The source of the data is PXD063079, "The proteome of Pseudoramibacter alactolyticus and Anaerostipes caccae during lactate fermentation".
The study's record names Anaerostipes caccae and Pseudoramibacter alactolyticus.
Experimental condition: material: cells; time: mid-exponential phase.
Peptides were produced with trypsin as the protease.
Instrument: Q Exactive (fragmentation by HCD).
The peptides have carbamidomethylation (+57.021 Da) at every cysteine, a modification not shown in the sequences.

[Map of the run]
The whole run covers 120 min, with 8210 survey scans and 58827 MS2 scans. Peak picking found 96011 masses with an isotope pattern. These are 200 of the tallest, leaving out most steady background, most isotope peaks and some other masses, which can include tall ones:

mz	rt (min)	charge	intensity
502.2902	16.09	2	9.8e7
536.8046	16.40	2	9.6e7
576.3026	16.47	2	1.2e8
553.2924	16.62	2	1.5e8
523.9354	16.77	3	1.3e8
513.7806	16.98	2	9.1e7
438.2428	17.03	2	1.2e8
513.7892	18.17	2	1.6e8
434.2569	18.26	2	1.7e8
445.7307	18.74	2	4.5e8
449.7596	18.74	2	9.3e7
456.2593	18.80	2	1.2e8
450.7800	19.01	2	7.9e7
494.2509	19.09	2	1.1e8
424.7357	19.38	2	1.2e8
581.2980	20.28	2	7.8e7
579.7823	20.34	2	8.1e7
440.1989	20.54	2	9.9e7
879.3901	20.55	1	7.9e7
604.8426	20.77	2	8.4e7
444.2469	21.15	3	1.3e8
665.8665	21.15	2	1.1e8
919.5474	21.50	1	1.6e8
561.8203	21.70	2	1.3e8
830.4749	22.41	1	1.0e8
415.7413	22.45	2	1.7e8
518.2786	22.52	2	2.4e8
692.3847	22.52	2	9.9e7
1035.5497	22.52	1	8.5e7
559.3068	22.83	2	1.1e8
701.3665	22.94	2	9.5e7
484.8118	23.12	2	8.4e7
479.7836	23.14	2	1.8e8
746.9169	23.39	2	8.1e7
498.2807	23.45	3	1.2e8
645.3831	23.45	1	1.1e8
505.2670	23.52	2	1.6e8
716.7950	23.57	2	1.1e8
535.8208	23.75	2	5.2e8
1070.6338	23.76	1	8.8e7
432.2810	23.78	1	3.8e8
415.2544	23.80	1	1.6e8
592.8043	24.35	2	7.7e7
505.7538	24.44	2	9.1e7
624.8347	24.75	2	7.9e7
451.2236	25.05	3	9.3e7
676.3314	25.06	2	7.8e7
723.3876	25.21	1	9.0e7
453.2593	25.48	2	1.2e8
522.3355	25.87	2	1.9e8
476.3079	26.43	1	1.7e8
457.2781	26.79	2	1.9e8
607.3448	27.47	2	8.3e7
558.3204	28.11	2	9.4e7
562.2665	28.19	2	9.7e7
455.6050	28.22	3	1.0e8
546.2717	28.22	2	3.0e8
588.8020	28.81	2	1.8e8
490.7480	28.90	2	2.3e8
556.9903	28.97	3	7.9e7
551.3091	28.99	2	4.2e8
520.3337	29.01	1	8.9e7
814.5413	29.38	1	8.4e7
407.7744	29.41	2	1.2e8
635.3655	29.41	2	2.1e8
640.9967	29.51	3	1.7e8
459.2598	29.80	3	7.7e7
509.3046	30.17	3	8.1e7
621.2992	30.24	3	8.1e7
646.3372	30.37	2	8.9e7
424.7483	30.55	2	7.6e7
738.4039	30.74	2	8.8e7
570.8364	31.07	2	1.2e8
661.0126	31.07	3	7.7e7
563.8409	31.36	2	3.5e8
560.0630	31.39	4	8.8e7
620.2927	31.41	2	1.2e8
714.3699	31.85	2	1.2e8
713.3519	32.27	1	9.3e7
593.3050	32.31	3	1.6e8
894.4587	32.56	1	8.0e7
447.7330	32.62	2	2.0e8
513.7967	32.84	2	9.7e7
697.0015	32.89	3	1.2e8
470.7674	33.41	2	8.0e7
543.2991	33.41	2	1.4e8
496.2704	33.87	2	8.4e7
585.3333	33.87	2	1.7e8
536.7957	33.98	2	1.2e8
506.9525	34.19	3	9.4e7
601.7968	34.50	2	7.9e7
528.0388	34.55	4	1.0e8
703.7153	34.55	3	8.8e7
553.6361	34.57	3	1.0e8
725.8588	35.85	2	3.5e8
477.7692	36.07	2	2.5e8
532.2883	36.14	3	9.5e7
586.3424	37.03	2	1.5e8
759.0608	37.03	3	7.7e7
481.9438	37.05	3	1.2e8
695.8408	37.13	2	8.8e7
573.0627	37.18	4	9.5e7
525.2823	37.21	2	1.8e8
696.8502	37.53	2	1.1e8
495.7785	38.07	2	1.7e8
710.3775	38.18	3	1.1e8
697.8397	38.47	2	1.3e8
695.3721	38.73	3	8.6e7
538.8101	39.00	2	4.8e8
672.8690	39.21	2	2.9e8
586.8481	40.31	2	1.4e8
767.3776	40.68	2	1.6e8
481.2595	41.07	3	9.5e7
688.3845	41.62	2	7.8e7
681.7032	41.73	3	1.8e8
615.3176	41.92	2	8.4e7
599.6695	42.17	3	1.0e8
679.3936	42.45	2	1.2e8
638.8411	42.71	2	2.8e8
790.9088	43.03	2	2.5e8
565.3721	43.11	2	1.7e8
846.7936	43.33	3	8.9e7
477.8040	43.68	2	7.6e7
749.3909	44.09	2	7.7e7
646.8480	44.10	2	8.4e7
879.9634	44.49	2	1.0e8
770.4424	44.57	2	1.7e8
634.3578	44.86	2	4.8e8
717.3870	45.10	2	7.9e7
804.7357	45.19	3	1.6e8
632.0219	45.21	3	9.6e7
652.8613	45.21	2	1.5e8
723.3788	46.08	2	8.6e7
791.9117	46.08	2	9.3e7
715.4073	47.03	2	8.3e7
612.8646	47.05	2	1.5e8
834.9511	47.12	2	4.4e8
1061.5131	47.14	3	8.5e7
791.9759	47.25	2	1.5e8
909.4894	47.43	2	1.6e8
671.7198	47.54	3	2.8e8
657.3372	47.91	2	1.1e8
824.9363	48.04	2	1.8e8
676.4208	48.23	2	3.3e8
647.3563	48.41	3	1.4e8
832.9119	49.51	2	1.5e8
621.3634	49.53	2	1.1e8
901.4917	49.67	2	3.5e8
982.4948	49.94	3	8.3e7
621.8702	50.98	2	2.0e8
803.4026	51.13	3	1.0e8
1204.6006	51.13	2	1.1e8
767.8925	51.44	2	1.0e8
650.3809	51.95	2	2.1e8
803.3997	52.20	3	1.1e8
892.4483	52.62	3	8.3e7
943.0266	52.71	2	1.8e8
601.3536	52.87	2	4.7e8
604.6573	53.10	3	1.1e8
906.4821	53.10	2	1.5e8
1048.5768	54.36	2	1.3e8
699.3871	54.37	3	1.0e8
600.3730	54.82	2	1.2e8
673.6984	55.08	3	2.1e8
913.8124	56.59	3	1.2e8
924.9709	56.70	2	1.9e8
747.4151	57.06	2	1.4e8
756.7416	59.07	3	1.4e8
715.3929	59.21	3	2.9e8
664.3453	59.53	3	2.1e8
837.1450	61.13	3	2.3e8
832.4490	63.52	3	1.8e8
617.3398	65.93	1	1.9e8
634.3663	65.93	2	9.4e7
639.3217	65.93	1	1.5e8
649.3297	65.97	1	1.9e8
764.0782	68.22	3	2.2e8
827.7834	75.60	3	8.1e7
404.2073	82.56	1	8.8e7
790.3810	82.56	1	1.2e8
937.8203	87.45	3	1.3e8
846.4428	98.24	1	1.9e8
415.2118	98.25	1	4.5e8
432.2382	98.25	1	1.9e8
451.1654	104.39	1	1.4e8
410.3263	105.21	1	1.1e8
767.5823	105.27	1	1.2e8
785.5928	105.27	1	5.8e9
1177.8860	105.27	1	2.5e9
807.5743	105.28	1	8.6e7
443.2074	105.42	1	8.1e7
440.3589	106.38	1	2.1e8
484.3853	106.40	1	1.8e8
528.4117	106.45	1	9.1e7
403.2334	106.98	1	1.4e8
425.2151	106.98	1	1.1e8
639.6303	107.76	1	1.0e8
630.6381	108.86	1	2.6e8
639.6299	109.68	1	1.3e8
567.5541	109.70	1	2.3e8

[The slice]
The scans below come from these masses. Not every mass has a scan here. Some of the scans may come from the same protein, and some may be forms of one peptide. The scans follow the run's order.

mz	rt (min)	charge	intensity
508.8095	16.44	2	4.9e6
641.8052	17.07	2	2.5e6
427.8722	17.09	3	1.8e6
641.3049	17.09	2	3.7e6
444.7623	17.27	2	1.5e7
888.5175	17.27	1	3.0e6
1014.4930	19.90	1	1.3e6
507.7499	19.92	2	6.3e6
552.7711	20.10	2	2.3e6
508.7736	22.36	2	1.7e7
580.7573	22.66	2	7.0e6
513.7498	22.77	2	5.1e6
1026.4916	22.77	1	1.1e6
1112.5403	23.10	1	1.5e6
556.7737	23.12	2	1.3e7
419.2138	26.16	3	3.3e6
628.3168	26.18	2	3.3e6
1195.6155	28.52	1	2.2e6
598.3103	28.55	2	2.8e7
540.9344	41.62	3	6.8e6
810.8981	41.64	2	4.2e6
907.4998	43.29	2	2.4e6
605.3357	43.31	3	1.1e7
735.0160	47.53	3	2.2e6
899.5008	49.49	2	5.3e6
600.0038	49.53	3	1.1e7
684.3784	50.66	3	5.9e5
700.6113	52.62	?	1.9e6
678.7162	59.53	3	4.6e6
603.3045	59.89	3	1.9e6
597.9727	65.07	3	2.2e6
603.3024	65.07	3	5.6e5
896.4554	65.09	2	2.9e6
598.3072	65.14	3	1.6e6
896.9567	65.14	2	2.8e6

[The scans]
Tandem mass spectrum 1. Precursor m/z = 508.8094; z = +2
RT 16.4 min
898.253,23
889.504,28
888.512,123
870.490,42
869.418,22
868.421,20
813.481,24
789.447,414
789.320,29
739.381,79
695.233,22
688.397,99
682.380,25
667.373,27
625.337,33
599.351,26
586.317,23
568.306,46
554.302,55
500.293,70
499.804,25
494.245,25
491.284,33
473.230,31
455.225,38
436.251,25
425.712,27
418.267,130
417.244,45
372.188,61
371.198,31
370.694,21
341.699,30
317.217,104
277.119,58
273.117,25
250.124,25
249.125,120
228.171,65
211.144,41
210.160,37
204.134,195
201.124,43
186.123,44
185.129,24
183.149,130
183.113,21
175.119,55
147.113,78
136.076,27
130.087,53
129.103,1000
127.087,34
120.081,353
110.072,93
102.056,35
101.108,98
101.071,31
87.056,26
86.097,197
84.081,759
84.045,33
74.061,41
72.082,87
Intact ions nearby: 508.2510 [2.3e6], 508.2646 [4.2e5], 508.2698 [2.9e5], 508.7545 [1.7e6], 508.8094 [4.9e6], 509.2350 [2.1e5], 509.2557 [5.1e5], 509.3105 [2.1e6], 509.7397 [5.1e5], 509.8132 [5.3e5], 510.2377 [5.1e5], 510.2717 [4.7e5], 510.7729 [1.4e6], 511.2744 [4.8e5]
Match: KVTGNVTLGK, 0.99
Source protein: Nitroreductase family protein (ANACAC_00988, B0MBG7, Anaerostipes caccae)
Explained peaks: 129.103: y1-H2O | 84.081: imm(K-NH3) | 789.447: y8 | 86.097: imm(L/I) | 204.134: y2 | 418.267: y4 | 888.512: y9 | 317.217: y3 | 688.397: y7 | 101.108: a1 | 72.082: imm(V) | 147.113: y1 | 500.293: prec-NH3++ | 228.171: b2 | 372.188: VTGN internal | 130.087: y1-NH3 | 186.123: y2-H2O | 870.490: b9 | 211.144: b2-NH3 | 74.061: imm(T) | 210.160: b2-H2O | 341.699: b7-H2O++ | 87.056: imm(N) | 599.351: b6 | 499.804: prec-H2O++ | 682.380: b7-H2O | 436.251: y9-NH3++ | 273.117: TGN internal | 813.481: b8
Likely also present: FENAHIER [z=2] - 175.119: y1 | 277.119: b2 | 417.244: y3 | 554.302: y4 | 625.337: y5 | 739.381: y6 | 868.421: y7

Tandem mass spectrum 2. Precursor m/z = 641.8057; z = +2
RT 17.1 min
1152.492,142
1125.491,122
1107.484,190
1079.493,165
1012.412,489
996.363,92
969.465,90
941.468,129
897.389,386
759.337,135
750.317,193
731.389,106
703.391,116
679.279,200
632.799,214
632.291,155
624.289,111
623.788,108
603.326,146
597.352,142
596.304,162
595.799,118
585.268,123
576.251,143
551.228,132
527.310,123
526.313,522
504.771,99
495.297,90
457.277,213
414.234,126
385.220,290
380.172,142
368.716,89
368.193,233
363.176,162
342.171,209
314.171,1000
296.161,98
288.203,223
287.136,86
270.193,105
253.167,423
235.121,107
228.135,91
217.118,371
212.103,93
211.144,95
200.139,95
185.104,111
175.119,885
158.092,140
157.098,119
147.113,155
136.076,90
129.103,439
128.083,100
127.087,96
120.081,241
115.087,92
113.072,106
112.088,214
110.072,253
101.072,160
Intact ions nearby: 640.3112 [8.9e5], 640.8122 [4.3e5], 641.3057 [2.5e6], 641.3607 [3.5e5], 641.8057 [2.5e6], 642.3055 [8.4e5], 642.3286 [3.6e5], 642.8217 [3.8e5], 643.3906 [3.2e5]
Match: IRDFAQSCER at M+1, 0.99
Source protein: Nitroreductase family protein (ANACAC_00988, B0MBG7, Anaerostipes caccae)
Explained peaks: 175.119: y1 | 1012.412: y8 | 253.167: b2-NH3 | 897.389: y7 | 385.220: b3 | 120.081: imm(F) | 368.193: b3-NH3 | 112.088: imm(R-NH3) | 632.799: prec-NH3++ | 679.279: y5 | 750.317: y6 | 1107.484: b9 | 1079.493: a9 | 101.072: imm(Q) | 632.291: prec-H2O++ | 603.326: b5 | 576.251: y9-NH3++ | 158.092: y1-NH3 | 551.228: y4 | 703.391: a6 | 731.389: b6 | 270.193: b2 | 287.136: y2-NH3

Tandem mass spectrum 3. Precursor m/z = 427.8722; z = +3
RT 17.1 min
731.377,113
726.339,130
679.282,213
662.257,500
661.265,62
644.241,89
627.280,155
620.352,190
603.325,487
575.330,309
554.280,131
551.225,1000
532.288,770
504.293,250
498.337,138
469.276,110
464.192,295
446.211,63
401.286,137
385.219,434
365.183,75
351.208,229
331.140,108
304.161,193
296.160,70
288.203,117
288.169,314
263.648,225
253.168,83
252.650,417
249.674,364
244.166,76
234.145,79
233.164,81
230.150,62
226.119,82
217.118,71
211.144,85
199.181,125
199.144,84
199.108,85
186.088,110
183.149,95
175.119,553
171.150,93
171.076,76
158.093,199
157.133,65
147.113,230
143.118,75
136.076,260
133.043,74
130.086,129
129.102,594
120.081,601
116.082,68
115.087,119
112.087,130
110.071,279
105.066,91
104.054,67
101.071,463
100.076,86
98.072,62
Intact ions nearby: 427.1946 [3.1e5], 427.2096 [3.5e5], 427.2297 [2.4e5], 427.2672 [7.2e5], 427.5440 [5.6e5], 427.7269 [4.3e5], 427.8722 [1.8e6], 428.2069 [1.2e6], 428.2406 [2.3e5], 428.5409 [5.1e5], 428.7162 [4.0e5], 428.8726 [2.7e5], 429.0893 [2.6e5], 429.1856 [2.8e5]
Match: IRDFAQSCER, 0.99
Source protein: Nitroreductase family protein (ANACAC_00988, B0MBG7, Anaerostipes caccae)
Explained peaks: 551.225: y4 | 532.288: b4 | 120.081: imm(F) | 175.119: y1 | 662.257: y5-NH3 | 603.325: b5 | 101.071: imm(Q) | 385.219: b3 | 575.330: a5 | 464.192: y3 | 504.293: a4 | 679.282: y5 | 158.093: y1-NH3 | 304.161: y2 | 112.087: imm(R-NH3) | 731.377: b6 | 331.140: y5-H2O++ | 253.168: b2-NH3 | 133.043: imm(C(cam)) | 661.265: y5-H2O

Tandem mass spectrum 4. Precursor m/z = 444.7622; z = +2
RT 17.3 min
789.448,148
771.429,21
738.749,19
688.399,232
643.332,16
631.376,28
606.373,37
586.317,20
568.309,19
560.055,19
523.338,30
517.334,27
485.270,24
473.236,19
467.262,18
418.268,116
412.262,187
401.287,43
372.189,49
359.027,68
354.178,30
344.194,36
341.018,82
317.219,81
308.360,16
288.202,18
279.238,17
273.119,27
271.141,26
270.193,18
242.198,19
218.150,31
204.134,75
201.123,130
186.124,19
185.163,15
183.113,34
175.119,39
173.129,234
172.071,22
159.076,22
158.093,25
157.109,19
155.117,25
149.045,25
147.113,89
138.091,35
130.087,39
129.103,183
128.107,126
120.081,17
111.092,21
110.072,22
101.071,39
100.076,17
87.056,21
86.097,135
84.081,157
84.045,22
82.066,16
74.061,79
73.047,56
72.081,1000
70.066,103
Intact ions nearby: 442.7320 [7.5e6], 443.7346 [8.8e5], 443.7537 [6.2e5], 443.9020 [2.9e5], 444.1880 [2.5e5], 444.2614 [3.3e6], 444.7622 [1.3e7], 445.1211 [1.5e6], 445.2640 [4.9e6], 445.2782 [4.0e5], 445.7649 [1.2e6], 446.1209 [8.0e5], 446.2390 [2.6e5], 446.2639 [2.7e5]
Relative to scan 1, this peptide measures about 128.09 Da lighter. Shared peaks include that scan's y1, y2, y3, y4, y7 and y8.
Match: VTGNVTLGK, 0.99
Source protein: Nitroreductase family protein (ANACAC_00988, B0MBG7, Anaerostipes caccae)
Explained peaks: 72.081: imm(V) | 173.129: a2 | 688.399: y7 | 129.103: y1-H2O | 84.081: imm(K-NH3) | 789.448: y8 | 86.097: imm(L/I) | 201.123: b2 | 418.268: y4 | 147.113: y1 | 317.219: y3 | 74.061: imm(T) | 204.134: y2 | 372.189: b4 | 130.087: y1-NH3 | 344.194: a4 | 183.113: b2-H2O | 354.178: b4-H2O | 631.376: y6 | 517.334: y5 | 273.119: TGN internal | 271.141: GNV internal | 159.076: TG internal | 172.071: GN internal | 87.056: imm(N) | 771.429: y8-H2O | 186.124: y2-H2O

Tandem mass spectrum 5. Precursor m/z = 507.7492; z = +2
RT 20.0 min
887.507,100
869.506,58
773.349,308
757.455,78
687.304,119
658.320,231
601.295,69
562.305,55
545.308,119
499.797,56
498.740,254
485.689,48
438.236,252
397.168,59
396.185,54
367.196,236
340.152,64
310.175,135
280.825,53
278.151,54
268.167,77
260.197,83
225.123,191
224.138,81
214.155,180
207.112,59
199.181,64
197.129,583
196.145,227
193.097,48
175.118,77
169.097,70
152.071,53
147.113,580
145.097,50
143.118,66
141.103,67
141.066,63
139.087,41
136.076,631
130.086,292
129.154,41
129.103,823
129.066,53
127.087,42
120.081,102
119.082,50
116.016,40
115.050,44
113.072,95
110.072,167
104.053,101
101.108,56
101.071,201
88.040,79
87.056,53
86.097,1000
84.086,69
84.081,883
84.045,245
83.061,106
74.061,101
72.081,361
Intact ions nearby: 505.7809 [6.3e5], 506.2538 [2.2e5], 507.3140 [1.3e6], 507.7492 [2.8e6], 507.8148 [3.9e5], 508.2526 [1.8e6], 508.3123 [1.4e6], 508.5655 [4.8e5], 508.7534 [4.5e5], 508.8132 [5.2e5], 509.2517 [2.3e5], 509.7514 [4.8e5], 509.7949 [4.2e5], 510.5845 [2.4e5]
Match: QLDGYAGYK, 0.99
Source protein: Nitroreductase family protein (ANACAC_00988, B0MBG7, Anaerostipes caccae)
Explained peaks: 86.097: imm(L/I) | 84.081: imm(K-NH3) | 129.103: y1-H2O | 136.076: imm(Y) | 147.113: y1 | 773.349: y7 | 130.086: y1-NH3 | 498.740: prec-H2O++ | 438.236: y4 | 84.045: imm(Q-NH3) | 367.196: y3 | 658.320: y6 | 101.071: a1 | 225.123: b2-NH3 | 214.155: a2 | 310.175: y2 | 687.304: b7-H2O | 224.138: b2-H2O | 88.040: imm(D) | 601.295: y5 | 340.152: b3-NH3 | 397.168: b4-NH3 | 101.108: imm(K) | 396.185: b4-H2O | 129.066: AG internal

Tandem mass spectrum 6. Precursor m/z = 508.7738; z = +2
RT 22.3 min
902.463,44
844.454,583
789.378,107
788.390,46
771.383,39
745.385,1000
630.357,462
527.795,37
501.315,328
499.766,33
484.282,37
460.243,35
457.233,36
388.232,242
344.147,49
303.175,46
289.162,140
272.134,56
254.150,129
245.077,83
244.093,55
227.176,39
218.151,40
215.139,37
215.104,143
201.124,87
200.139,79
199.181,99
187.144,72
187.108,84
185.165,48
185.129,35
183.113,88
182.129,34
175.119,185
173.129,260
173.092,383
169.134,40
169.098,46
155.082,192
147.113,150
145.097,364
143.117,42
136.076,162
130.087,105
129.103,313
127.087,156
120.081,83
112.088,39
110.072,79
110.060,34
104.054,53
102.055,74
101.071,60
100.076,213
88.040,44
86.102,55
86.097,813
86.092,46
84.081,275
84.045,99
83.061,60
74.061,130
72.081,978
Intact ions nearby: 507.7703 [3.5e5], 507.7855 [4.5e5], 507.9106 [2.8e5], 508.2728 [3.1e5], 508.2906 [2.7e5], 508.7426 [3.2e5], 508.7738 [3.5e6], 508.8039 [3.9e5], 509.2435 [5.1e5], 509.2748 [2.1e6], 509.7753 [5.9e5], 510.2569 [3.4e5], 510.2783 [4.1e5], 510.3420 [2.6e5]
Match: ATVDELVNR, 0.99
Source protein: Nitroreductase family protein (ANACAC_00988, B0MBG7, Anaerostipes caccae)
Explained peaks: 745.385: y6 | 72.081: imm(V) | 86.097: imm(L/I) | 844.454: y7 | 630.357: y5 | 173.092: b2 | 145.097: a2 | 501.315: y4 | 173.129: TV-CO internal | 388.232: y3 | 155.082: b2-H2O | 175.119: y1 | 215.104: VD internal | 289.162: y2 | 74.061: imm(T) | 254.150: b3-H2O | 84.045: imm(E-H2O) | 183.113: TV-H2O internal | 201.124: TV internal | 187.108: VD-CO internal | 245.077: DE internal | 102.055: imm(E) | 272.134: y2-NH3 | 344.147: VDE internal | 88.040: imm(D) | 112.088: imm(R-NH3) | 457.233: VDEL internal | 499.766: prec-H2O++

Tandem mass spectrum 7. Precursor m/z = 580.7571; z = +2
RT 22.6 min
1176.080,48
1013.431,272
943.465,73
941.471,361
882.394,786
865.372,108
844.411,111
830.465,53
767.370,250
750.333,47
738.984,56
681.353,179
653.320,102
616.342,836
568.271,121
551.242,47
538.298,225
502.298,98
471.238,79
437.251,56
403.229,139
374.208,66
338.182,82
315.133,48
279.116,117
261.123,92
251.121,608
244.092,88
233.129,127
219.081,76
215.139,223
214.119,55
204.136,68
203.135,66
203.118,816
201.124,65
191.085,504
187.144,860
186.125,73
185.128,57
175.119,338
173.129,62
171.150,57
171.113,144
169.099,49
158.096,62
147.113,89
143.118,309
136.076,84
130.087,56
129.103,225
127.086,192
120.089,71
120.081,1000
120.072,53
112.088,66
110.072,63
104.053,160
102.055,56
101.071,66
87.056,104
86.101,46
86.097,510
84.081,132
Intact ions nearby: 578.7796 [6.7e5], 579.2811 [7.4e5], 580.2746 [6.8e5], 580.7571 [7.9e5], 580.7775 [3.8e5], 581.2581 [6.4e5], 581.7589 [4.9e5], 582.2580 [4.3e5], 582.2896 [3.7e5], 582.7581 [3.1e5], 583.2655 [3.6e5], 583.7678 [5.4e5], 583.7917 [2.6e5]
Match: FMDNDTVYR, 0.99
Source protein: Nitroreductase family protein (ANACAC_00988, B0MBG7, Anaerostipes caccae)
Explained peaks: 120.081: imm(F) | 882.394: y7 | 251.121: a2 | 175.119: y1 | 1013.431: y8 | 767.370: y6 | 538.298: y4 | 104.053: imm(M) | 279.116: b2 | 865.372: y7-NH3 | 87.056: imm(N) | 653.320: y5 | 136.076: imm(Y) | 338.182: y2 | 112.088: imm(R-NH3) | 437.251: y3

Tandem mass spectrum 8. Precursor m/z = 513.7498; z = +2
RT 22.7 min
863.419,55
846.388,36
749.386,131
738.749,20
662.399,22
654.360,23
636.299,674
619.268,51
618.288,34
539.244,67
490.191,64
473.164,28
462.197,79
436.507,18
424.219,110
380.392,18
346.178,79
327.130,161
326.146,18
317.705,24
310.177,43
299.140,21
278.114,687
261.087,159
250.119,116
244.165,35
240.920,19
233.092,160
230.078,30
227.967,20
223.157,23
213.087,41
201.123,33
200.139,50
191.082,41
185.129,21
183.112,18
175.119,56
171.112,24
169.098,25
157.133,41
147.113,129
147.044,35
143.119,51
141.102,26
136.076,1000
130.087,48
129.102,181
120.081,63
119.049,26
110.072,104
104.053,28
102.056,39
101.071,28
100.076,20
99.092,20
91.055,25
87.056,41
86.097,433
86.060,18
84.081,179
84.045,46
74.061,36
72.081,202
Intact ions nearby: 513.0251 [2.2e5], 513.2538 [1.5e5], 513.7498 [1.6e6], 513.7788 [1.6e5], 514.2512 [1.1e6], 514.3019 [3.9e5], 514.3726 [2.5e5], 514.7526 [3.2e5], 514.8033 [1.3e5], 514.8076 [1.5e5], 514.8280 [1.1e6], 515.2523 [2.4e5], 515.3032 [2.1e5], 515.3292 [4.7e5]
Match: YNIPDNYK, 0.99
Source protein: Nitroreductase family protein (ANACAC_00988, B0MBG7, Anaerostipes caccae)
Explained peaks: 136.076: imm(Y) | 278.114: b2 | 636.299: y5 | 86.097: imm(L/I) | 129.102: y1-H2O | 84.081: imm(K-NH3) | 327.130: PDN internal | 261.087: b2-NH3 | 749.386: y6 | 147.113: y1 | 250.119: a2 | 424.219: y3 | 539.244: y4 | 490.191: PDNY internal | 863.419: y7 | 619.268: y5-NH3 | 130.087: y1-NH3 | 310.177: y2 | 87.056: imm(N) | 213.087: PD internal | 618.288: y5-H2O | 230.078: DN internal

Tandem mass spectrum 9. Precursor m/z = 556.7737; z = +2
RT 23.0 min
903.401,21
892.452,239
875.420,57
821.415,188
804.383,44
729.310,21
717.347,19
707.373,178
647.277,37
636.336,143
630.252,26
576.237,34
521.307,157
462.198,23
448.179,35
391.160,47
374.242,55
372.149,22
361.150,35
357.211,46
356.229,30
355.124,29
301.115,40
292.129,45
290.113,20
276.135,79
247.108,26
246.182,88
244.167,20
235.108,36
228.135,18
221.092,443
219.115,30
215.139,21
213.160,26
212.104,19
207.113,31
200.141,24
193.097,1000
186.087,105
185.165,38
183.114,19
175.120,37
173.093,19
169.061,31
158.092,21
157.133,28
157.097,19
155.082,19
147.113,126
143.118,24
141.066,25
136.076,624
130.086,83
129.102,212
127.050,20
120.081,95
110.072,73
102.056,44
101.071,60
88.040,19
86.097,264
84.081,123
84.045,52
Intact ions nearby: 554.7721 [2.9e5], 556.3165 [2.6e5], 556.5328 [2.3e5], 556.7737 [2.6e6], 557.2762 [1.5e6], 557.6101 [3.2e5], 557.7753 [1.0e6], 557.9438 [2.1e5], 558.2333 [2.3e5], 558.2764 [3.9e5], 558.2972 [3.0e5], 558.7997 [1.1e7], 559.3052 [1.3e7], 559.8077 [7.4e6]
Match: GYANADFQVK, 0.99
Source protein: Nitroreductase family protein (ANACAC_00988, B0MBG7, Anaerostipes caccae)
Explained peaks: 193.097: a2 | 136.076: imm(Y) | 221.092: b2 | 892.452: y8 | 129.102: y1-H2O | 821.415: y7 | 707.373: y6 | 521.307: y4 | 636.336: y5 | 147.113: y1 | 84.081: imm(K-NH3) | 186.087: AN internal | 120.081: imm(F) | 246.182: y2 | 130.086: y1-NH3 | 276.135: FQ internal | 101.071: imm(Q) | 875.420: y8-NH3 | 374.242: y3 | 84.045: imm(Q-NH3) | 391.160: DFQ internal | 357.211: y3-NH3 | 292.129: b3 | 804.383: y7-NH3 | 301.115: NAD internal | 235.108: YA internal | 207.113: YA-CO internal | 356.229: y3-H2O | 200.141: QV-CO internal | 462.198: ADFQ internal | 372.149: ANAD internal | 158.092: AN-CO internal | 88.040: imm(D) | 228.135: QV internal

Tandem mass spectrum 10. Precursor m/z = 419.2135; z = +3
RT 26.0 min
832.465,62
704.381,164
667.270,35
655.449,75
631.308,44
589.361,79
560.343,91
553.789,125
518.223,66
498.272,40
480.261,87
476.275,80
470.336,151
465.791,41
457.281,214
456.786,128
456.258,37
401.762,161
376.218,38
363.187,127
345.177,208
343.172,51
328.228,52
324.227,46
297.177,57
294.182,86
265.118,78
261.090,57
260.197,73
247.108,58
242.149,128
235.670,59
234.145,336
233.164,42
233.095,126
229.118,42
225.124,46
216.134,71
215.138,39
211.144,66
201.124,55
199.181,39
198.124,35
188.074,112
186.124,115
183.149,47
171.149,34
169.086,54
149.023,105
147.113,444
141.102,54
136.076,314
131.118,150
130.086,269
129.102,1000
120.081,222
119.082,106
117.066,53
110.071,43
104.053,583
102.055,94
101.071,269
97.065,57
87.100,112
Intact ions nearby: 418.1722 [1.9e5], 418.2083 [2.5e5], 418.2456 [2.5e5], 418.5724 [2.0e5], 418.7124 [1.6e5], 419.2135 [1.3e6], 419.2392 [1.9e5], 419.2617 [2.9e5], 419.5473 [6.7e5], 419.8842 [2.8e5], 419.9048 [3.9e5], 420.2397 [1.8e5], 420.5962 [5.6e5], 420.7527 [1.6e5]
Match: MEYKDLIESK, 0.99
Source protein: Nitroreductase family protein (ANACAC_00988, B0MBG7, Anaerostipes caccae)
Explained peaks: 129.102: y1-H2O | 104.053: imm(M) | 147.113: y1 | 234.145: y2 | 136.076: imm(Y) | 130.086: y1-NH3 | 345.177: y3-H2O | 704.381: y6 | 363.187: y3 | 233.095: a2 | 553.789: y9-H2O++ | 102.055: imm(E) | 476.275: y4 | 589.361: y5 | 216.134: y2-H2O | 261.090: b2 | 498.272: y8++ | 667.270: b5

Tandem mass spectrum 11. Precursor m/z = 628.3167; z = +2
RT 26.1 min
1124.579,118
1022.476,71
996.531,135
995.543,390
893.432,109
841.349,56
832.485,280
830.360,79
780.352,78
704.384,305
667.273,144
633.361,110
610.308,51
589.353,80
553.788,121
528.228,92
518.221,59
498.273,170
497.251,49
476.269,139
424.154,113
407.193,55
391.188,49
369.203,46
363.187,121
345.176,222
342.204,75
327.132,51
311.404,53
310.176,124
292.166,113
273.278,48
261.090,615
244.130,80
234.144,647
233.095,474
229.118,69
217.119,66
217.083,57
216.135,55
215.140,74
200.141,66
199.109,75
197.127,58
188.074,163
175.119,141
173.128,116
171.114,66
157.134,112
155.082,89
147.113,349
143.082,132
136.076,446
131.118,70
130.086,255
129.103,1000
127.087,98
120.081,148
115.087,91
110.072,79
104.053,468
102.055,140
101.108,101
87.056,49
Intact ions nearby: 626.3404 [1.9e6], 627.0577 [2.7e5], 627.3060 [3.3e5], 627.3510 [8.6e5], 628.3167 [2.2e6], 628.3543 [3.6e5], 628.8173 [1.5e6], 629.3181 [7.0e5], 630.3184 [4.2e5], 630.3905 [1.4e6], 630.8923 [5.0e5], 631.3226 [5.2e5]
Same neutral mass as scan 10, in a different charge state and at about the same time. The peaks in common include that scan's b5, y1, y2, y3, y4, y5, y6 and y8++.
Match: MEYKDLIESK, 0.99
Source protein: Nitroreductase family protein (ANACAC_00988, B0MBG7, Anaerostipes caccae)
Explained peaks: 129.103: y1-H2O | 234.144: y2 | 261.090: b2 | 233.095: a2 | 104.053: imm(M) | 136.076: imm(Y) | 995.543: y8 | 147.113: y1 | 704.384: y6 | 832.485: y7 | 130.086: y1-NH3 | 345.176: y3-H2O | 498.273: y8++ | 667.273: b5 | 102.055: imm(E) | 476.269: y4 | 553.788: y9-H2O++ | 363.187: y3 | 1124.579: y9 | 292.166: YK internal | 424.154: b3 | 893.432: b7 | 101.108: imm(K) | 589.353: y5 | 244.130: KD internal | 780.352: b6 | 342.204: DLI internal | 1022.476: b8 | 229.118: DL internal | 217.119: y2-NH3 | 217.083: ES internal | 216.135: y2-H2O | 407.193: YKD internal

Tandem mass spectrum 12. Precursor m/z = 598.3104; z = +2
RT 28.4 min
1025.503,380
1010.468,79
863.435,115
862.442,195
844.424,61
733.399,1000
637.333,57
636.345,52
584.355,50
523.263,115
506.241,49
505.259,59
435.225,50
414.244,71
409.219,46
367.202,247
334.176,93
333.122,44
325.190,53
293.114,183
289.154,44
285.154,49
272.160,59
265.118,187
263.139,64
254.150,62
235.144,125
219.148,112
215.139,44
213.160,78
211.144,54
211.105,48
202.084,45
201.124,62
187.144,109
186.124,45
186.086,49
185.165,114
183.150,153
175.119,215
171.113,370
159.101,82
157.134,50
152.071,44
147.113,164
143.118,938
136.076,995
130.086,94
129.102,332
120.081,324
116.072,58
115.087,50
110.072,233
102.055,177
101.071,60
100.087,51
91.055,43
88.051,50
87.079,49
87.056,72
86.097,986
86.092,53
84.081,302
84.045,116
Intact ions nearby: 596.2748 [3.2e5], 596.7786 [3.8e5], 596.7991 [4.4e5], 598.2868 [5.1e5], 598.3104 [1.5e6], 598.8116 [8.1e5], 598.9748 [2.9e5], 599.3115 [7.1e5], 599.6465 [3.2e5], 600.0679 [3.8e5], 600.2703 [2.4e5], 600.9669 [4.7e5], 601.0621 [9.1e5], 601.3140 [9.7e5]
Match: AVYEPLNYAR, 0.99
Source protein: Nitroreductase family protein (ANACAC_00988, B0MBG7, Anaerostipes caccae)
Explained peaks: 733.399: y6 | 136.076: imm(Y) | 86.097: imm(L/I) | 143.118: a2 | 1025.503: y8 | 171.113: b2 | 367.202: y6++ | 175.119: y1 | 862.442: y7 | 265.118: YE-CO internal | 293.114: YE internal | 102.055: imm(E) | 183.150: PL-CO internal | 235.144: VY-CO internal | 84.045: imm(E-H2O) | 523.263: y4 | 334.176: b3 | 87.056: imm(N) | 263.139: VY internal | 844.424: y7-H2O | 211.144: PL internal | 325.190: PLN internal | 636.345: y5 | 506.241: y4-NH3 | 409.219: y3

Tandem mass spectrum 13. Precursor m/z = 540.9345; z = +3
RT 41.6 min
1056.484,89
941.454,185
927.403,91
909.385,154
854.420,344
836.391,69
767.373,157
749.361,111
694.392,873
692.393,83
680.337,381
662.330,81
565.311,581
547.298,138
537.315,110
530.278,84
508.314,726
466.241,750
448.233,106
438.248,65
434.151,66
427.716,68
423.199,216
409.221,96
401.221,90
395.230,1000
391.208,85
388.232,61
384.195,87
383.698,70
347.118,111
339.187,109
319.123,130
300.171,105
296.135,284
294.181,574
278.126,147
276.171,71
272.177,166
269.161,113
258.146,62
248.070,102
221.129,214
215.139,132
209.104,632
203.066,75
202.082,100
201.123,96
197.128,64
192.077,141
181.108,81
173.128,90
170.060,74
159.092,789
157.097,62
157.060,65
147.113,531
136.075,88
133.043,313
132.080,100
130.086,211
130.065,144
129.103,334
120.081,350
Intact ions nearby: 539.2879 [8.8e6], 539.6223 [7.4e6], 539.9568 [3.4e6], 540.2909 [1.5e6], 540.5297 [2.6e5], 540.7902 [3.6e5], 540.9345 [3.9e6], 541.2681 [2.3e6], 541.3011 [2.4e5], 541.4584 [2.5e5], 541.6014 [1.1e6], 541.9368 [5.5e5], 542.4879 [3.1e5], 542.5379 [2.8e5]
Match: AHSLGVDSCWITFK, 0.99
Source protein: Nitroreductase family protein (ANACAC_00988, B0MBG7, Anaerostipes caccae)
Explained peaks: 395.230: y3 | 694.392: y5 | 159.092: imm(W) | 466.241: b5 | 508.314: y4 | 209.104: b2 | 565.311: b6 | 294.181: y2 | 147.113: y1 | 680.337: b7 | 120.081: imm(F) | 854.420: y6 | 129.103: y1-H2O | 133.043: imm(C(cam)) | 296.135: b3 | 130.086: y1-NH3 | 941.454: y7 | 272.177: WI-CO internal | 767.373: b8 | 909.385: b9-H2O | 278.126: b3-H2O | 547.298: b6-H2O | 215.139: IT internal | 319.123: CW-CO internal | 347.118: CW internal | 749.361: b8-H2O | 537.315: a6 | 339.187: y5-NH3++ | 448.233: b5-H2O | 300.171: WI internal | 248.070: SC internal | 409.221: b4 | 201.123: SL internal | 927.403: b9 | 401.221: WIT internal | 173.128: SL-CO internal | 1056.484: y8 | 391.208: b4-H2O | 662.330: b7-H2O | 181.108: a2 | 203.066: DS internal | 276.171: y2-H2O | 427.716: y6++ | 434.151: SCW internal | 438.248: a5 | 197.128: IT-H2O internal | 157.097: GV internal | 258.146: SLG internal

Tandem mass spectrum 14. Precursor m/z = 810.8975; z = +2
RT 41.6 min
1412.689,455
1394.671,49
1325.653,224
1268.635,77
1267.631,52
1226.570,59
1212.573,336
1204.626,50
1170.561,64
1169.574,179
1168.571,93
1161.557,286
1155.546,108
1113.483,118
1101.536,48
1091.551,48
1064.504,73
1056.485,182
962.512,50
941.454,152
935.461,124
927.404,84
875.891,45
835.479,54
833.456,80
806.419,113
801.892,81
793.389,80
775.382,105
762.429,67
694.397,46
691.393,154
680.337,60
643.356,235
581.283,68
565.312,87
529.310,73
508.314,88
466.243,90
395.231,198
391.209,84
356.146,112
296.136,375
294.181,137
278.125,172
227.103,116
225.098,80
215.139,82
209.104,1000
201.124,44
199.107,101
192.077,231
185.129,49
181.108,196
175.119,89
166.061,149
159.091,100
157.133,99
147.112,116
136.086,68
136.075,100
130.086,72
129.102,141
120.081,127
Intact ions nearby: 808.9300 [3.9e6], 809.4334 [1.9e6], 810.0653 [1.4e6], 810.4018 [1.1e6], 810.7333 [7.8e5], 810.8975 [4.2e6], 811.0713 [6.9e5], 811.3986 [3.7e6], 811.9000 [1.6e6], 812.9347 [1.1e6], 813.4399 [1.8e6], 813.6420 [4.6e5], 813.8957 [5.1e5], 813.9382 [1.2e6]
The same neutral mass as scan 13, at another charge and at about the same time. Shared peaks include scan 13's b9, y1, y2, y3, y4, y5, y7 and y8.
Match: AHSLGVDSCWITFK, 0.99
Source protein: Nitroreductase family protein (ANACAC_00988, B0MBG7, Anaerostipes caccae)
Explained peaks: 209.104: b2 | 1412.689: y12 | 296.136: b3 | 1212.573: y10 | 1325.653: y11 | 395.231: y3 | 181.108: a2 | 1056.485: y8 | 278.125: b3-H2O | 941.454: y7 | 129.102: y1-H2O | 294.181: y2 | 120.081: imm(F) | 1113.483: b10 | 147.112: y1 | 1155.546: y9 | 775.382: y13++ | 159.091: imm(W) | 466.243: b5 | 508.314: y4 | 565.312: b6 | 927.404: b9 | 391.209: b4-H2O | 215.139: IT internal | 801.892: prec-H2O++ | 225.098: HS internal | 130.086: y1-NH3 | 680.337: b7 | 1226.570: b11 | 1394.671: y12-H2O | 694.397: y5 | 201.124: SL internal
Likely also present: AIEM(+15.99)QLHSLEVPEEYGGPGLSR [z=3] - 175.119: y1 | 185.129: b2 | 529.310: y5 | 643.356: y7 | 806.419: y8 | 935.461: y9 | 1064.504: y10 | 1161.557: y11 | 1168.571: b10 | 1267.631: b11

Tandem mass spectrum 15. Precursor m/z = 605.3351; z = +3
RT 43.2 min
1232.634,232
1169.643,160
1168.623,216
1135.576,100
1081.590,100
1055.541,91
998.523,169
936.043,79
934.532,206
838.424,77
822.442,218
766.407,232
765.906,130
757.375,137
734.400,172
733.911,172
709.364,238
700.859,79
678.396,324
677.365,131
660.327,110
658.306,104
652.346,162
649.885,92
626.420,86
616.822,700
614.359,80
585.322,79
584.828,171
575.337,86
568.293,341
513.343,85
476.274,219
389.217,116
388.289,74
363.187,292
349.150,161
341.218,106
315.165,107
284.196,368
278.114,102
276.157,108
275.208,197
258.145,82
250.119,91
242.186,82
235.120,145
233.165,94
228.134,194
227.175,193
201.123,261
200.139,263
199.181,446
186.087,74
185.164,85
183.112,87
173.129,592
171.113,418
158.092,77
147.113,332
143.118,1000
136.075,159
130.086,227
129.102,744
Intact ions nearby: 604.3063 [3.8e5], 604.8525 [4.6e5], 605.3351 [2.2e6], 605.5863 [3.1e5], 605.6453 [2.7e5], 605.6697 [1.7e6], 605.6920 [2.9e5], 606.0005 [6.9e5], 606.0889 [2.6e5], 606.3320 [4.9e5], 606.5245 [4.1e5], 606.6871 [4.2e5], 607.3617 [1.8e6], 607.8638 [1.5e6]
Match: GILINAPHYM(+15.99)IVLSEK, 0.99
Source protein: Nitroreductase family protein (ANACAC_00988, B0MBG7, Anaerostipes caccae)
Explained peaks: 143.118: a2 | 129.102: y1-H2O | 616.822: y10++ | 173.129: LS-CO internal | 199.181: IL-CO internal | 171.113: b2 | 284.196: b3 | 568.293: y9++ | 147.113: y1 | 363.187: y3 | 200.139: IN-CO internal | 201.123: LS internal | 709.364: y12++ | 766.407: y13++ M+1 | 1232.634: y10 | 130.086: y1-NH3 | 476.274: y4 | 822.442: y14++ | 228.134: IN internal | 227.175: IL internal | 998.523: y8 | 652.346: y11++ | 136.075: imm(Y) | 235.120: PH internal | 757.375: y13-NH3++ | 677.365: y12-CH4SO++ | 765.906: y13++ | 276.157: y2 | 341.218: LIN internal | 658.306: PHYM(+15.99)I internal | 1135.576: y9 | 183.112: LS-H2O internal | 575.337: y5 | 258.145: y2-H2O | 700.859: y12-NH3++ | 158.092: NA-CO internal | 186.087: NA internal

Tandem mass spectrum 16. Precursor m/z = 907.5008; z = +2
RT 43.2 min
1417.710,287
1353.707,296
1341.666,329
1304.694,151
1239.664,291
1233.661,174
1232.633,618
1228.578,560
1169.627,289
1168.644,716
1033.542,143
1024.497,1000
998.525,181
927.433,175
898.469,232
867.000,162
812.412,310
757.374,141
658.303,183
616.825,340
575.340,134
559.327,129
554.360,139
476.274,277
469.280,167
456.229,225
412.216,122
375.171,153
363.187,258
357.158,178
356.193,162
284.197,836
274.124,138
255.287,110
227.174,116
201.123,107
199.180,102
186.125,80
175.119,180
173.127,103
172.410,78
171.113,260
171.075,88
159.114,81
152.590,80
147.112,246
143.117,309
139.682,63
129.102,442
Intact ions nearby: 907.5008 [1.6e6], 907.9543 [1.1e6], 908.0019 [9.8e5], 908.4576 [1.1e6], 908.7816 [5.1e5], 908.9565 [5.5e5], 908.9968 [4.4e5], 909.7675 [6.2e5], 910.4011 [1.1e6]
The same neutral mass as scan 15, at another charge and at about the same time. The peaks in common include that scan's b3, y1, y3, y4, y5, y8, y10 and y10++.
Match: GILINAPHYM(+15.99)IVLSEK, 0.99
Source protein: Nitroreductase family protein (ANACAC_00988, B0MBG7, Anaerostipes caccae)
Explained peaks: 284.197: b3 | 1232.633: y10 | 129.102: y1-H2O | 616.825: y10++ | 143.117: a2 | 1353.707: y12-CH4SO | 1239.664: b11 | 1417.710: y12 | 476.274: y4 | 171.113: b2 | 363.187: y3 | 147.112: y1 | 658.303: PHYM(+15.99)I internal | 998.525: y8 | 757.374: PHYM(+15.99)IV internal | 575.340: y5

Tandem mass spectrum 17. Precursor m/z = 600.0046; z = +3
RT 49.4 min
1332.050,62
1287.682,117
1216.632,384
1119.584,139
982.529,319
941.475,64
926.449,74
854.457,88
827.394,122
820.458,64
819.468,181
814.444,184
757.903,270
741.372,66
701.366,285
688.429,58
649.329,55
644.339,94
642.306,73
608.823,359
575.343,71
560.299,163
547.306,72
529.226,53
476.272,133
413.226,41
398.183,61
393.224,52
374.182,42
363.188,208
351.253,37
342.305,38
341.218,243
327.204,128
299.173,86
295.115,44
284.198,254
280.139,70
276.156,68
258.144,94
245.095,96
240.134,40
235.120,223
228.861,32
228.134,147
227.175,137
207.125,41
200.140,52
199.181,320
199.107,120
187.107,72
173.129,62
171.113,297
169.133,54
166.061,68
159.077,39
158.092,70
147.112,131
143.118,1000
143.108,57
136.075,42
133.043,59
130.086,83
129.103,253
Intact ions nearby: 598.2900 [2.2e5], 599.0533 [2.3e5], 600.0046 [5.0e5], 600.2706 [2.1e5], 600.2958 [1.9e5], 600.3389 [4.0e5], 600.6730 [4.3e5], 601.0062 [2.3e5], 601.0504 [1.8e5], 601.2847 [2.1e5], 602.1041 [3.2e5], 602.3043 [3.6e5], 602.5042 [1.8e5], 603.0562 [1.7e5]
Compared with scan 15, the neutral mass is about 15.99 Da lighter. Shared peaks include that scan's b2, b3, y1, y2, y3, y4 and y5. Moved by the same mass, divided by the ion's charge: that scan's y8 to 982.529, y9 to 1119.584, y9++ to 560.299, y10 to 1216.632, y10++ to 608.823.
Match: GILINAPHYMIVLSEK, 0.99
Source protein: Nitroreductase family protein (ANACAC_00988, B0MBG7, Anaerostipes caccae)
Explained peaks: 143.118: a2 | 1216.632: y10 | 608.823: y10++ | 199.181: IL-CO internal | 982.529: y8 | 171.113: b2 | 701.366: y12++ | 757.903: y13++ | 284.198: b3 | 129.103: y1-H2O | 341.218: LIN internal | 235.120: PH internal | 363.188: y3 | 814.444: y14++ | 819.468: y7 | 560.299: y9++ | 228.134: IN internal | 1119.584: y9 | 227.175: IL internal | 476.272: y4 | 147.112: y1 | 1287.682: y11 | 258.144: y2-H2O | 644.339: y11++ | 299.173: INA internal | 130.086: y1-NH3 | 642.306: PHYMI internal | 575.343: y5 | 276.156: y2 | 741.372: PHYMIV internal | 398.183: PHY internal | 688.429: y6 | 529.226: PHYM internal | 200.140: IN-CO internal | 136.075: imm(Y) | 207.125: PH-CO internal

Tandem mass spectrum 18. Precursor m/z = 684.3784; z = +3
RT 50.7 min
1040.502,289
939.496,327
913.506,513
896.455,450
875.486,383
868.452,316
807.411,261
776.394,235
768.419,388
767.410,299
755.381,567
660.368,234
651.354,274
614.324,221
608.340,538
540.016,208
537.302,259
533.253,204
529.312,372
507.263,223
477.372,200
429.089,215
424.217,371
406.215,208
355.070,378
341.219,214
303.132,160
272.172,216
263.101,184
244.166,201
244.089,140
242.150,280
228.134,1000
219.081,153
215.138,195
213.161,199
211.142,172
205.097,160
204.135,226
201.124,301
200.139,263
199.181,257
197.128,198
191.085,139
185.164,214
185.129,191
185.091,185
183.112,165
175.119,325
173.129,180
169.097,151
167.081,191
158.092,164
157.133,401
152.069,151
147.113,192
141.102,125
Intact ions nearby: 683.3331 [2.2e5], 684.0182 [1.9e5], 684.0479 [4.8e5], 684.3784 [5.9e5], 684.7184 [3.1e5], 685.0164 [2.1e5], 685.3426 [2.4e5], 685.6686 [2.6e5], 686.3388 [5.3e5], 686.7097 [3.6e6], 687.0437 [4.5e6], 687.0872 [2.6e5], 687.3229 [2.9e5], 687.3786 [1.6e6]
Match: LNIVTDKEVVAIM(+15.99)ALGYGK at M+1, 0.90
Source protein: Nitroreductase family protein (ANACAC_00988, B0MBG7, Anaerostipes caccae)
Explained peaks: 228.134: b2 | 755.381: y7 | 608.340: y6 | 913.506: b8 | 424.217: y4 | 939.496: y9 | 868.452: y8 | 242.150: ALG internal | 200.139: a2 | 537.302: y5 | 204.135: y2 | 341.219: b3 | 147.113: y1

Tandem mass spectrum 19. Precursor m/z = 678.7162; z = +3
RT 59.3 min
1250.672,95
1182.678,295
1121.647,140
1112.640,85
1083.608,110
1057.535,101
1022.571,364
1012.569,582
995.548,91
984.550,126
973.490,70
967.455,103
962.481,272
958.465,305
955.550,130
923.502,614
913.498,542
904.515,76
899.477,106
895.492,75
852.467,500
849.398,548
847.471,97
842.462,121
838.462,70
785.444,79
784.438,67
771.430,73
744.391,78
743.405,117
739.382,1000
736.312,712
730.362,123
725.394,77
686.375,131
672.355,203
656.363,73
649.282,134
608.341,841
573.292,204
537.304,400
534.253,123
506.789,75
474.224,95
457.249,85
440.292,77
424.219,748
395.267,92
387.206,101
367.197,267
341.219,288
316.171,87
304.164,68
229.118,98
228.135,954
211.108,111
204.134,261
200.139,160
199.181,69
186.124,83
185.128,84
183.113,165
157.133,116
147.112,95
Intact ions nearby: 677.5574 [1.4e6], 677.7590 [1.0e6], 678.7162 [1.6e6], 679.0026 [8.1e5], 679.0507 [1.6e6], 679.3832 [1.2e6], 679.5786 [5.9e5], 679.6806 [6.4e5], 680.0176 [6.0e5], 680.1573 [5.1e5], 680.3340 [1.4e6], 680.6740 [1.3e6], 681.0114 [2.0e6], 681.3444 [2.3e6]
Match: LNIVTDKEVVAIMALGYGK, 0.99
Source protein: Nitroreductase family protein (ANACAC_00988, B0MBG7, Anaerostipes caccae)
Explained peaks: 739.382: y7 | 228.135: b2 | 608.341: y6 | 424.219: y4 | 923.502: y9 | 1012.569: b9 | 913.498: b8 | 852.467: y8 | 537.304: y5 | 1022.571: y10 | 1182.678: b11 | 341.219: b3 | 367.197: y3 | 204.134: y2 | 200.139: a2 | 1121.647: y11 | 157.133: AI-CO internal | 211.108: b2-NH3 | 387.206: AIMA internal | 229.118: EV internal | 847.471: y16++ | 147.112: y1 | 474.224: TDKE internal | 1250.672: y12 | 995.548: b9-NH3 | 316.171: AIM internal | 457.249: b8++ | 185.128: AI internal | 186.124: y2-H2O | 440.292: b4 | 895.492: b8-H2O | 506.789: b9++ | 656.363: b6 | 838.462: y16-H2O++

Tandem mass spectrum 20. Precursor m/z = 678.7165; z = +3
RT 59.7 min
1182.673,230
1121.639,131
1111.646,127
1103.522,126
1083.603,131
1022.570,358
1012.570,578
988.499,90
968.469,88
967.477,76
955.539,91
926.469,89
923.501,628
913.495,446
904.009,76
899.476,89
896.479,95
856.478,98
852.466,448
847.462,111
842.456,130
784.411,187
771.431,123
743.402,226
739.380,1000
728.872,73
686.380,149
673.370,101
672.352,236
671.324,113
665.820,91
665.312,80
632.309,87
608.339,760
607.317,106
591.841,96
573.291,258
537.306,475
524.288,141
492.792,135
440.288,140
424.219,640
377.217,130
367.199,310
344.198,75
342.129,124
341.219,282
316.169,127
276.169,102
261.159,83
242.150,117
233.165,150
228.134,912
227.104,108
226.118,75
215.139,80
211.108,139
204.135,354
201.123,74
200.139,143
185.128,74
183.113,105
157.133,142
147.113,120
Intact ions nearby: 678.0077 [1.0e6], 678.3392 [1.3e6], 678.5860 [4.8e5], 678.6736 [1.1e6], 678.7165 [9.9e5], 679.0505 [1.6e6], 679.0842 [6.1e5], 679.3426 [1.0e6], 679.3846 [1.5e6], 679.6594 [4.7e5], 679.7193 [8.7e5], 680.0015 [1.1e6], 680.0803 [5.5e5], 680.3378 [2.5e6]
The same precursor as scan 19 and at about the same time. Recurring here: scan 19's y5, y6, y7, y8, y9, y10, y11 and y16++.
Match: LNIVTDKEVVAIMALGYGK, 0.99
Source protein: Nitroreductase family protein (ANACAC_00988, B0MBG7, Anaerostipes caccae)
Explained peaks: 739.380: y7 | 228.134: b2 | 608.339: y6 | 424.219: y4 | 923.501: y9 | 1012.570: b9 | 537.306: y5 | 852.466: y8 | 913.495: b8 | 1022.570: y10 | 204.135: y2 | 367.199: y3 | 341.219: b3 | 1182.673: b11 | 200.139: a2 | 157.133: AI-CO internal | 440.288: b4 | 211.108: b2-NH3 | 1121.639: y11 | 316.169: AIM internal | 1111.646: b10 | 147.113: y1 | 242.150: ALG internal | 847.462: y16++ | 183.113: VT-H2O internal | 591.841: b11++ | 896.479: b8-NH3 | 904.009: y17++ | 201.123: VT internal | 185.128: AI internal

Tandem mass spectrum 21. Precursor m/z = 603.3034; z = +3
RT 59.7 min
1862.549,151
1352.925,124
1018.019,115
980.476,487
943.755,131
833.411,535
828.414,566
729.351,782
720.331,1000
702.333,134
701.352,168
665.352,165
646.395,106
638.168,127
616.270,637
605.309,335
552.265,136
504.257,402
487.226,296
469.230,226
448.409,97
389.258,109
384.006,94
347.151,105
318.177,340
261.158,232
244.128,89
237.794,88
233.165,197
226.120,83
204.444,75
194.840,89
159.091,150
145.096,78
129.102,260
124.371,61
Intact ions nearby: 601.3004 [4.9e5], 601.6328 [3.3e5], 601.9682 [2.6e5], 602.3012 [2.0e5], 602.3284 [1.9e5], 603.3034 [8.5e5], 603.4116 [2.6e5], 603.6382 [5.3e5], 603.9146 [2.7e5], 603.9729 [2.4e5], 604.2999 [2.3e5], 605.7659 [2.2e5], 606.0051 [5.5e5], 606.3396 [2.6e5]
Match: M(+15.99)PLEEIVFLDTWGNK, 0.99
Source protein: Nitroreductase family protein (ANACAC_00988, B0MBG7, Anaerostipes caccae)
Explained peaks: 720.331: y6 | 729.351: b6 | 616.270: b5 | 828.414: b7 | 833.411: y7 | 980.476: y8 | 504.257: y4 | 318.177: y3 | 605.309: y5 | 487.226: b4 | 129.102: y1-H2O | 261.158: y2 | 469.230: PLEE internal | 701.352: a6 | 665.352: b6-CH4SO | 159.091: imm(W) | 552.265: b5-CH4SO | 702.333: y6-H2O | 244.128: y2-NH3

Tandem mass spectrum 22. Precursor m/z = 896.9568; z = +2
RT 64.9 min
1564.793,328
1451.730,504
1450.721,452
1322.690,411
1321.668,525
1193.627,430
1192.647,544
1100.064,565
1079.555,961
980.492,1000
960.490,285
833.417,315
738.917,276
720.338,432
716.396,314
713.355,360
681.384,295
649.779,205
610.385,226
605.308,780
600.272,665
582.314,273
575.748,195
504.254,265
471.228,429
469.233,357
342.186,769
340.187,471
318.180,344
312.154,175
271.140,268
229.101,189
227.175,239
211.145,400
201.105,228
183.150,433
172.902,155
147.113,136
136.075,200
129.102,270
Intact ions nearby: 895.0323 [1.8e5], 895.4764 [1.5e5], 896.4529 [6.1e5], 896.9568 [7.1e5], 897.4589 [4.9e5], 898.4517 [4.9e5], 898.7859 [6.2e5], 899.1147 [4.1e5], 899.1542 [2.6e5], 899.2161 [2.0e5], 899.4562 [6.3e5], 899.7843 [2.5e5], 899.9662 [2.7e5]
Match: MPLEEIVFLDTWGNK at M+1, 0.99
Source protein: Nitroreductase family protein (ANACAC_00988, B0MBG7, Anaerostipes caccae)
Explained peaks: 980.492: y8 | 1079.555: y9 | 605.308: y5 | 342.186: b3 | 600.272: b5 | 1192.647: y10 | 1321.668: y11 | 1451.730: y12 M+1 | 340.187: PLE internal | 1450.721: y12 | 183.150: PL-CO internal | 720.338: y6 | 471.228: b4 | 211.145: PL internal | 713.355: b6 | 469.233: PLEE internal | 318.180: y3 | 833.417: y7 | 681.384: PLEEIV internal | 582.314: PLEEI internal | 129.102: y1-H2O | 504.254: y4 | 201.105: a2 | 229.101: b2 | 147.113: y1

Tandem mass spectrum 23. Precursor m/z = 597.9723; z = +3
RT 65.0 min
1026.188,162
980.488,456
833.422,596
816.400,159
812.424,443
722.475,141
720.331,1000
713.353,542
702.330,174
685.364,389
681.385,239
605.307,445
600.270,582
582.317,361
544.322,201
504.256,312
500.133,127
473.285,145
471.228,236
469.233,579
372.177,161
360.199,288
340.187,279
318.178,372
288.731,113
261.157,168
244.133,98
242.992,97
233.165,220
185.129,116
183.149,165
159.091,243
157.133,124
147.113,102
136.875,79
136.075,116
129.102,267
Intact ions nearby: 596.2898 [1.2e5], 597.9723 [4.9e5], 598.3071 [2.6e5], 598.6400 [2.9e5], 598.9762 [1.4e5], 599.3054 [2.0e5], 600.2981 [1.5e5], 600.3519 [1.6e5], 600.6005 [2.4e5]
Compared with scan 21, the neutral mass is about 15.99 Da lighter. Shared peaks include scan 21's y2, y3, y4, y5, y6, y7 and y8. Moved by the same mass: that scan's b4 to 471.228, b5 to 600.270, b6 to 713.353, b7 to 812.424.
Match: MPLEEIVFLDTWGNK, 0.99
Source protein: Nitroreductase family protein (ANACAC_00988, B0MBG7, Anaerostipes caccae)
Explained peaks: 720.331: y6 | 833.422: y7 | 600.270: b5 | 469.233: PLEE internal | 713.353: b6 | 980.488: y8 | 605.307: y5 | 812.424: b7 | 685.364: a6 | 318.178: y3 | 582.317: PLEEI internal | 504.256: y4 | 340.187: PLE internal | 129.102: y1-H2O | 159.091: imm(W) | 681.385: PLEEIV internal | 471.228: b4 | 702.330: y6-H2O | 261.157: y2 | 372.177: LEE internal | 816.400: y7-NH3 | 147.113: y1 | 244.133: y2-NH3

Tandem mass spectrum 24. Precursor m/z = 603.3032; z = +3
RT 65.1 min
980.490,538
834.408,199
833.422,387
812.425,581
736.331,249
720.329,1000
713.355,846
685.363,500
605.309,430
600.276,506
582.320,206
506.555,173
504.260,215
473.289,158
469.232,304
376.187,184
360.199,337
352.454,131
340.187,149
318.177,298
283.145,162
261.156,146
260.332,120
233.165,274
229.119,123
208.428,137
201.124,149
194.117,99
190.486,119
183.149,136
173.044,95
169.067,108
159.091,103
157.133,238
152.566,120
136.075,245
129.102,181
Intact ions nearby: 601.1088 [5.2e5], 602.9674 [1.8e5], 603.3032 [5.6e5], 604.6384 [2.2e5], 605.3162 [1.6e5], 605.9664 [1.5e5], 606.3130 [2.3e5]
The same precursor as scan 21, but 5 min later. The peaks in common include that scan's y2, y3, y4, y5, y6, y7 and y8.
Match: M(+15.99)PLEEIVFLDTWGNK, 0.99
Source protein: Nitroreductase family protein (ANACAC_00988, B0MBG7, Anaerostipes caccae)
Explained peaks: 720.329: y6 | 980.490: y8 | 605.309: y5 | 833.422: y7 | 469.232: PLEE internal | 318.177: y3 | 504.260: y4 | 582.320: PLEEI internal | 376.187: FLD internal | 129.102: y1-H2O | 340.187: PLE internal | 261.156: y2 | 159.091: imm(W)

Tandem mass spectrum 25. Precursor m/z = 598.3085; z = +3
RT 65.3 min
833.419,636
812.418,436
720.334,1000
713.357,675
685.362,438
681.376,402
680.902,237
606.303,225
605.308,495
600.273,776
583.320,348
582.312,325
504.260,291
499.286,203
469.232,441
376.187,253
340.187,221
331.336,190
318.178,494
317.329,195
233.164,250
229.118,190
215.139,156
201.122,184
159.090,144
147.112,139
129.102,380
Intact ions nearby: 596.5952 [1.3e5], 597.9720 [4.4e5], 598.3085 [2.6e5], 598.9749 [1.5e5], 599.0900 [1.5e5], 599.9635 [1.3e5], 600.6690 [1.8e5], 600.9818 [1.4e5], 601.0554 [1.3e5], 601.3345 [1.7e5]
Match: MPLEEIVFLDTWGNK at M+1, 0.99
Source protein: Nitroreductase family protein (ANACAC_00988, B0MBG7, Anaerostipes caccae)
Explained peaks: 720.334: y6 | 600.273: b5 | 713.357: b6 | 833.419: y7 | 605.308: y5 | 318.178: y3 | 469.232: PLEE internal | 685.362: a6 | 812.418: b7 | 129.102: y1-H2O | 583.320: PLEEI internal M+1 | 582.312: PLEEI internal | 504.260: y4 | 376.187: FLD internal | 340.187: PLE internal | 229.118: LD internal | 159.090: imm(W) | 147.112: y1

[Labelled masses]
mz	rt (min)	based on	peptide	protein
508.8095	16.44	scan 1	KVTGNVTLGK	Nitroreductase family protein (B0MBG7)
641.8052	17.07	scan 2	IRDFAQSCER at M+1	Nitroreductase family protein (B0MBG7)
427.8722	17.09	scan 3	IRDFAQSCER	Nitroreductase family protein (B0MBG7)
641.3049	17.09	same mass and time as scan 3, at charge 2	IRDFAQSCER	Nitroreductase family protein (B0MBG7)
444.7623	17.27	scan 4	VTGNVTLGK	Nitroreductase family protein (B0MBG7)
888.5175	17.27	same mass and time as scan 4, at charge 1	VTGNVTLGK	Nitroreductase family protein (B0MBG7)
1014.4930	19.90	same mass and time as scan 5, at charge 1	QLDGYAGYK	Nitroreductase family protein (B0MBG7)
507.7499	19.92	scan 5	QLDGYAGYK	Nitroreductase family protein (B0MBG7)
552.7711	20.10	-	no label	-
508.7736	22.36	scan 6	ATVDELVNR	Nitroreductase family protein (B0MBG7)
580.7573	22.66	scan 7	FMDNDTVYR	Nitroreductase family protein (B0MBG7)
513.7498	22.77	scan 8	YNIPDNYK	Nitroreductase family protein (B0MBG7)
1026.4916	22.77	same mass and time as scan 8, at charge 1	YNIPDNYK	Nitroreductase family protein (B0MBG7)
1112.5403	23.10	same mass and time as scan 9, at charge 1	GYANADFQVK	Nitroreductase family protein (B0MBG7)
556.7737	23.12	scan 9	GYANADFQVK	Nitroreductase family protein (B0MBG7)
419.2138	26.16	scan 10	MEYKDLIESK	Nitroreductase family protein (B0MBG7)
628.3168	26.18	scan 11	MEYKDLIESK	Nitroreductase family protein (B0MBG7)
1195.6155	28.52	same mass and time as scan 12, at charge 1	AVYEPLNYAR	Nitroreductase family protein (B0MBG7)
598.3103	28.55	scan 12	AVYEPLNYAR	Nitroreductase family protein (B0MBG7)
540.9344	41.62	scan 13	AHSLGVDSCWITFK	Nitroreductase family protein (B0MBG7)
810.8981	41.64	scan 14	AHSLGVDSCWITFK	Nitroreductase family protein (B0MBG7)
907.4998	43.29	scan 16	GILINAPHYM(+15.99)IVLSEK	Nitroreductase family protein (B0MBG7)
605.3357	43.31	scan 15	GILINAPHYM(+15.99)IVLSEK	Nitroreductase family protein (B0MBG7)
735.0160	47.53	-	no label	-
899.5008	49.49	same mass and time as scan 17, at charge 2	GILINAPHYMIVLSEK	Nitroreductase family protein (B0MBG7)
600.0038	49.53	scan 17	GILINAPHYMIVLSEK	Nitroreductase family protein (B0MBG7)
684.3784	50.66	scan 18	LNIVTDKEVVAIM(+15.99)ALGYGK at M+1	Nitroreductase family protein (B0MBG7)
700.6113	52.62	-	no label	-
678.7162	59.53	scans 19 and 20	LNIVTDKEVVAIMALGYGK	Nitroreductase family protein (B0MBG7)
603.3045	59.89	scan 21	M(+15.99)PLEEIVFLDTWGNK	Nitroreductase family protein (B0MBG7)
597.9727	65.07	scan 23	MPLEEIVFLDTWGNK	Nitroreductase family protein (B0MBG7)
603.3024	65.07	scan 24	M(+15.99)PLEEIVFLDTWGNK	Nitroreductase family protein (B0MBG7)
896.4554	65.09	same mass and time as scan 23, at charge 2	MPLEEIVFLDTWGNK	Nitroreductase family protein (B0MBG7)
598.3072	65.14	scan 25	MPLEEIVFLDTWGNK at M+1	Nitroreductase family protein (B0MBG7)
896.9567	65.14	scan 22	MPLEEIVFLDTWGNK at M+1	Nitroreductase family protein (B0MBG7)

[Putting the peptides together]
- Scans 1, 2, 3, 4, 5, 6, 7, 8, 9, 10, 11, 12, 13, 14, 15, 16, 17, 18, 19, 20, 21, 22, 23, 24 and 25: 14 peptides of Nitroreductase family protein (ANACAC_00988, B0MBG7, Anaerostipes caccae). These scans cover residues 3-12, 31-40, 51-84, 103-116, 125-143, 148-167, 175-208 and 276-283 of its 290 residues.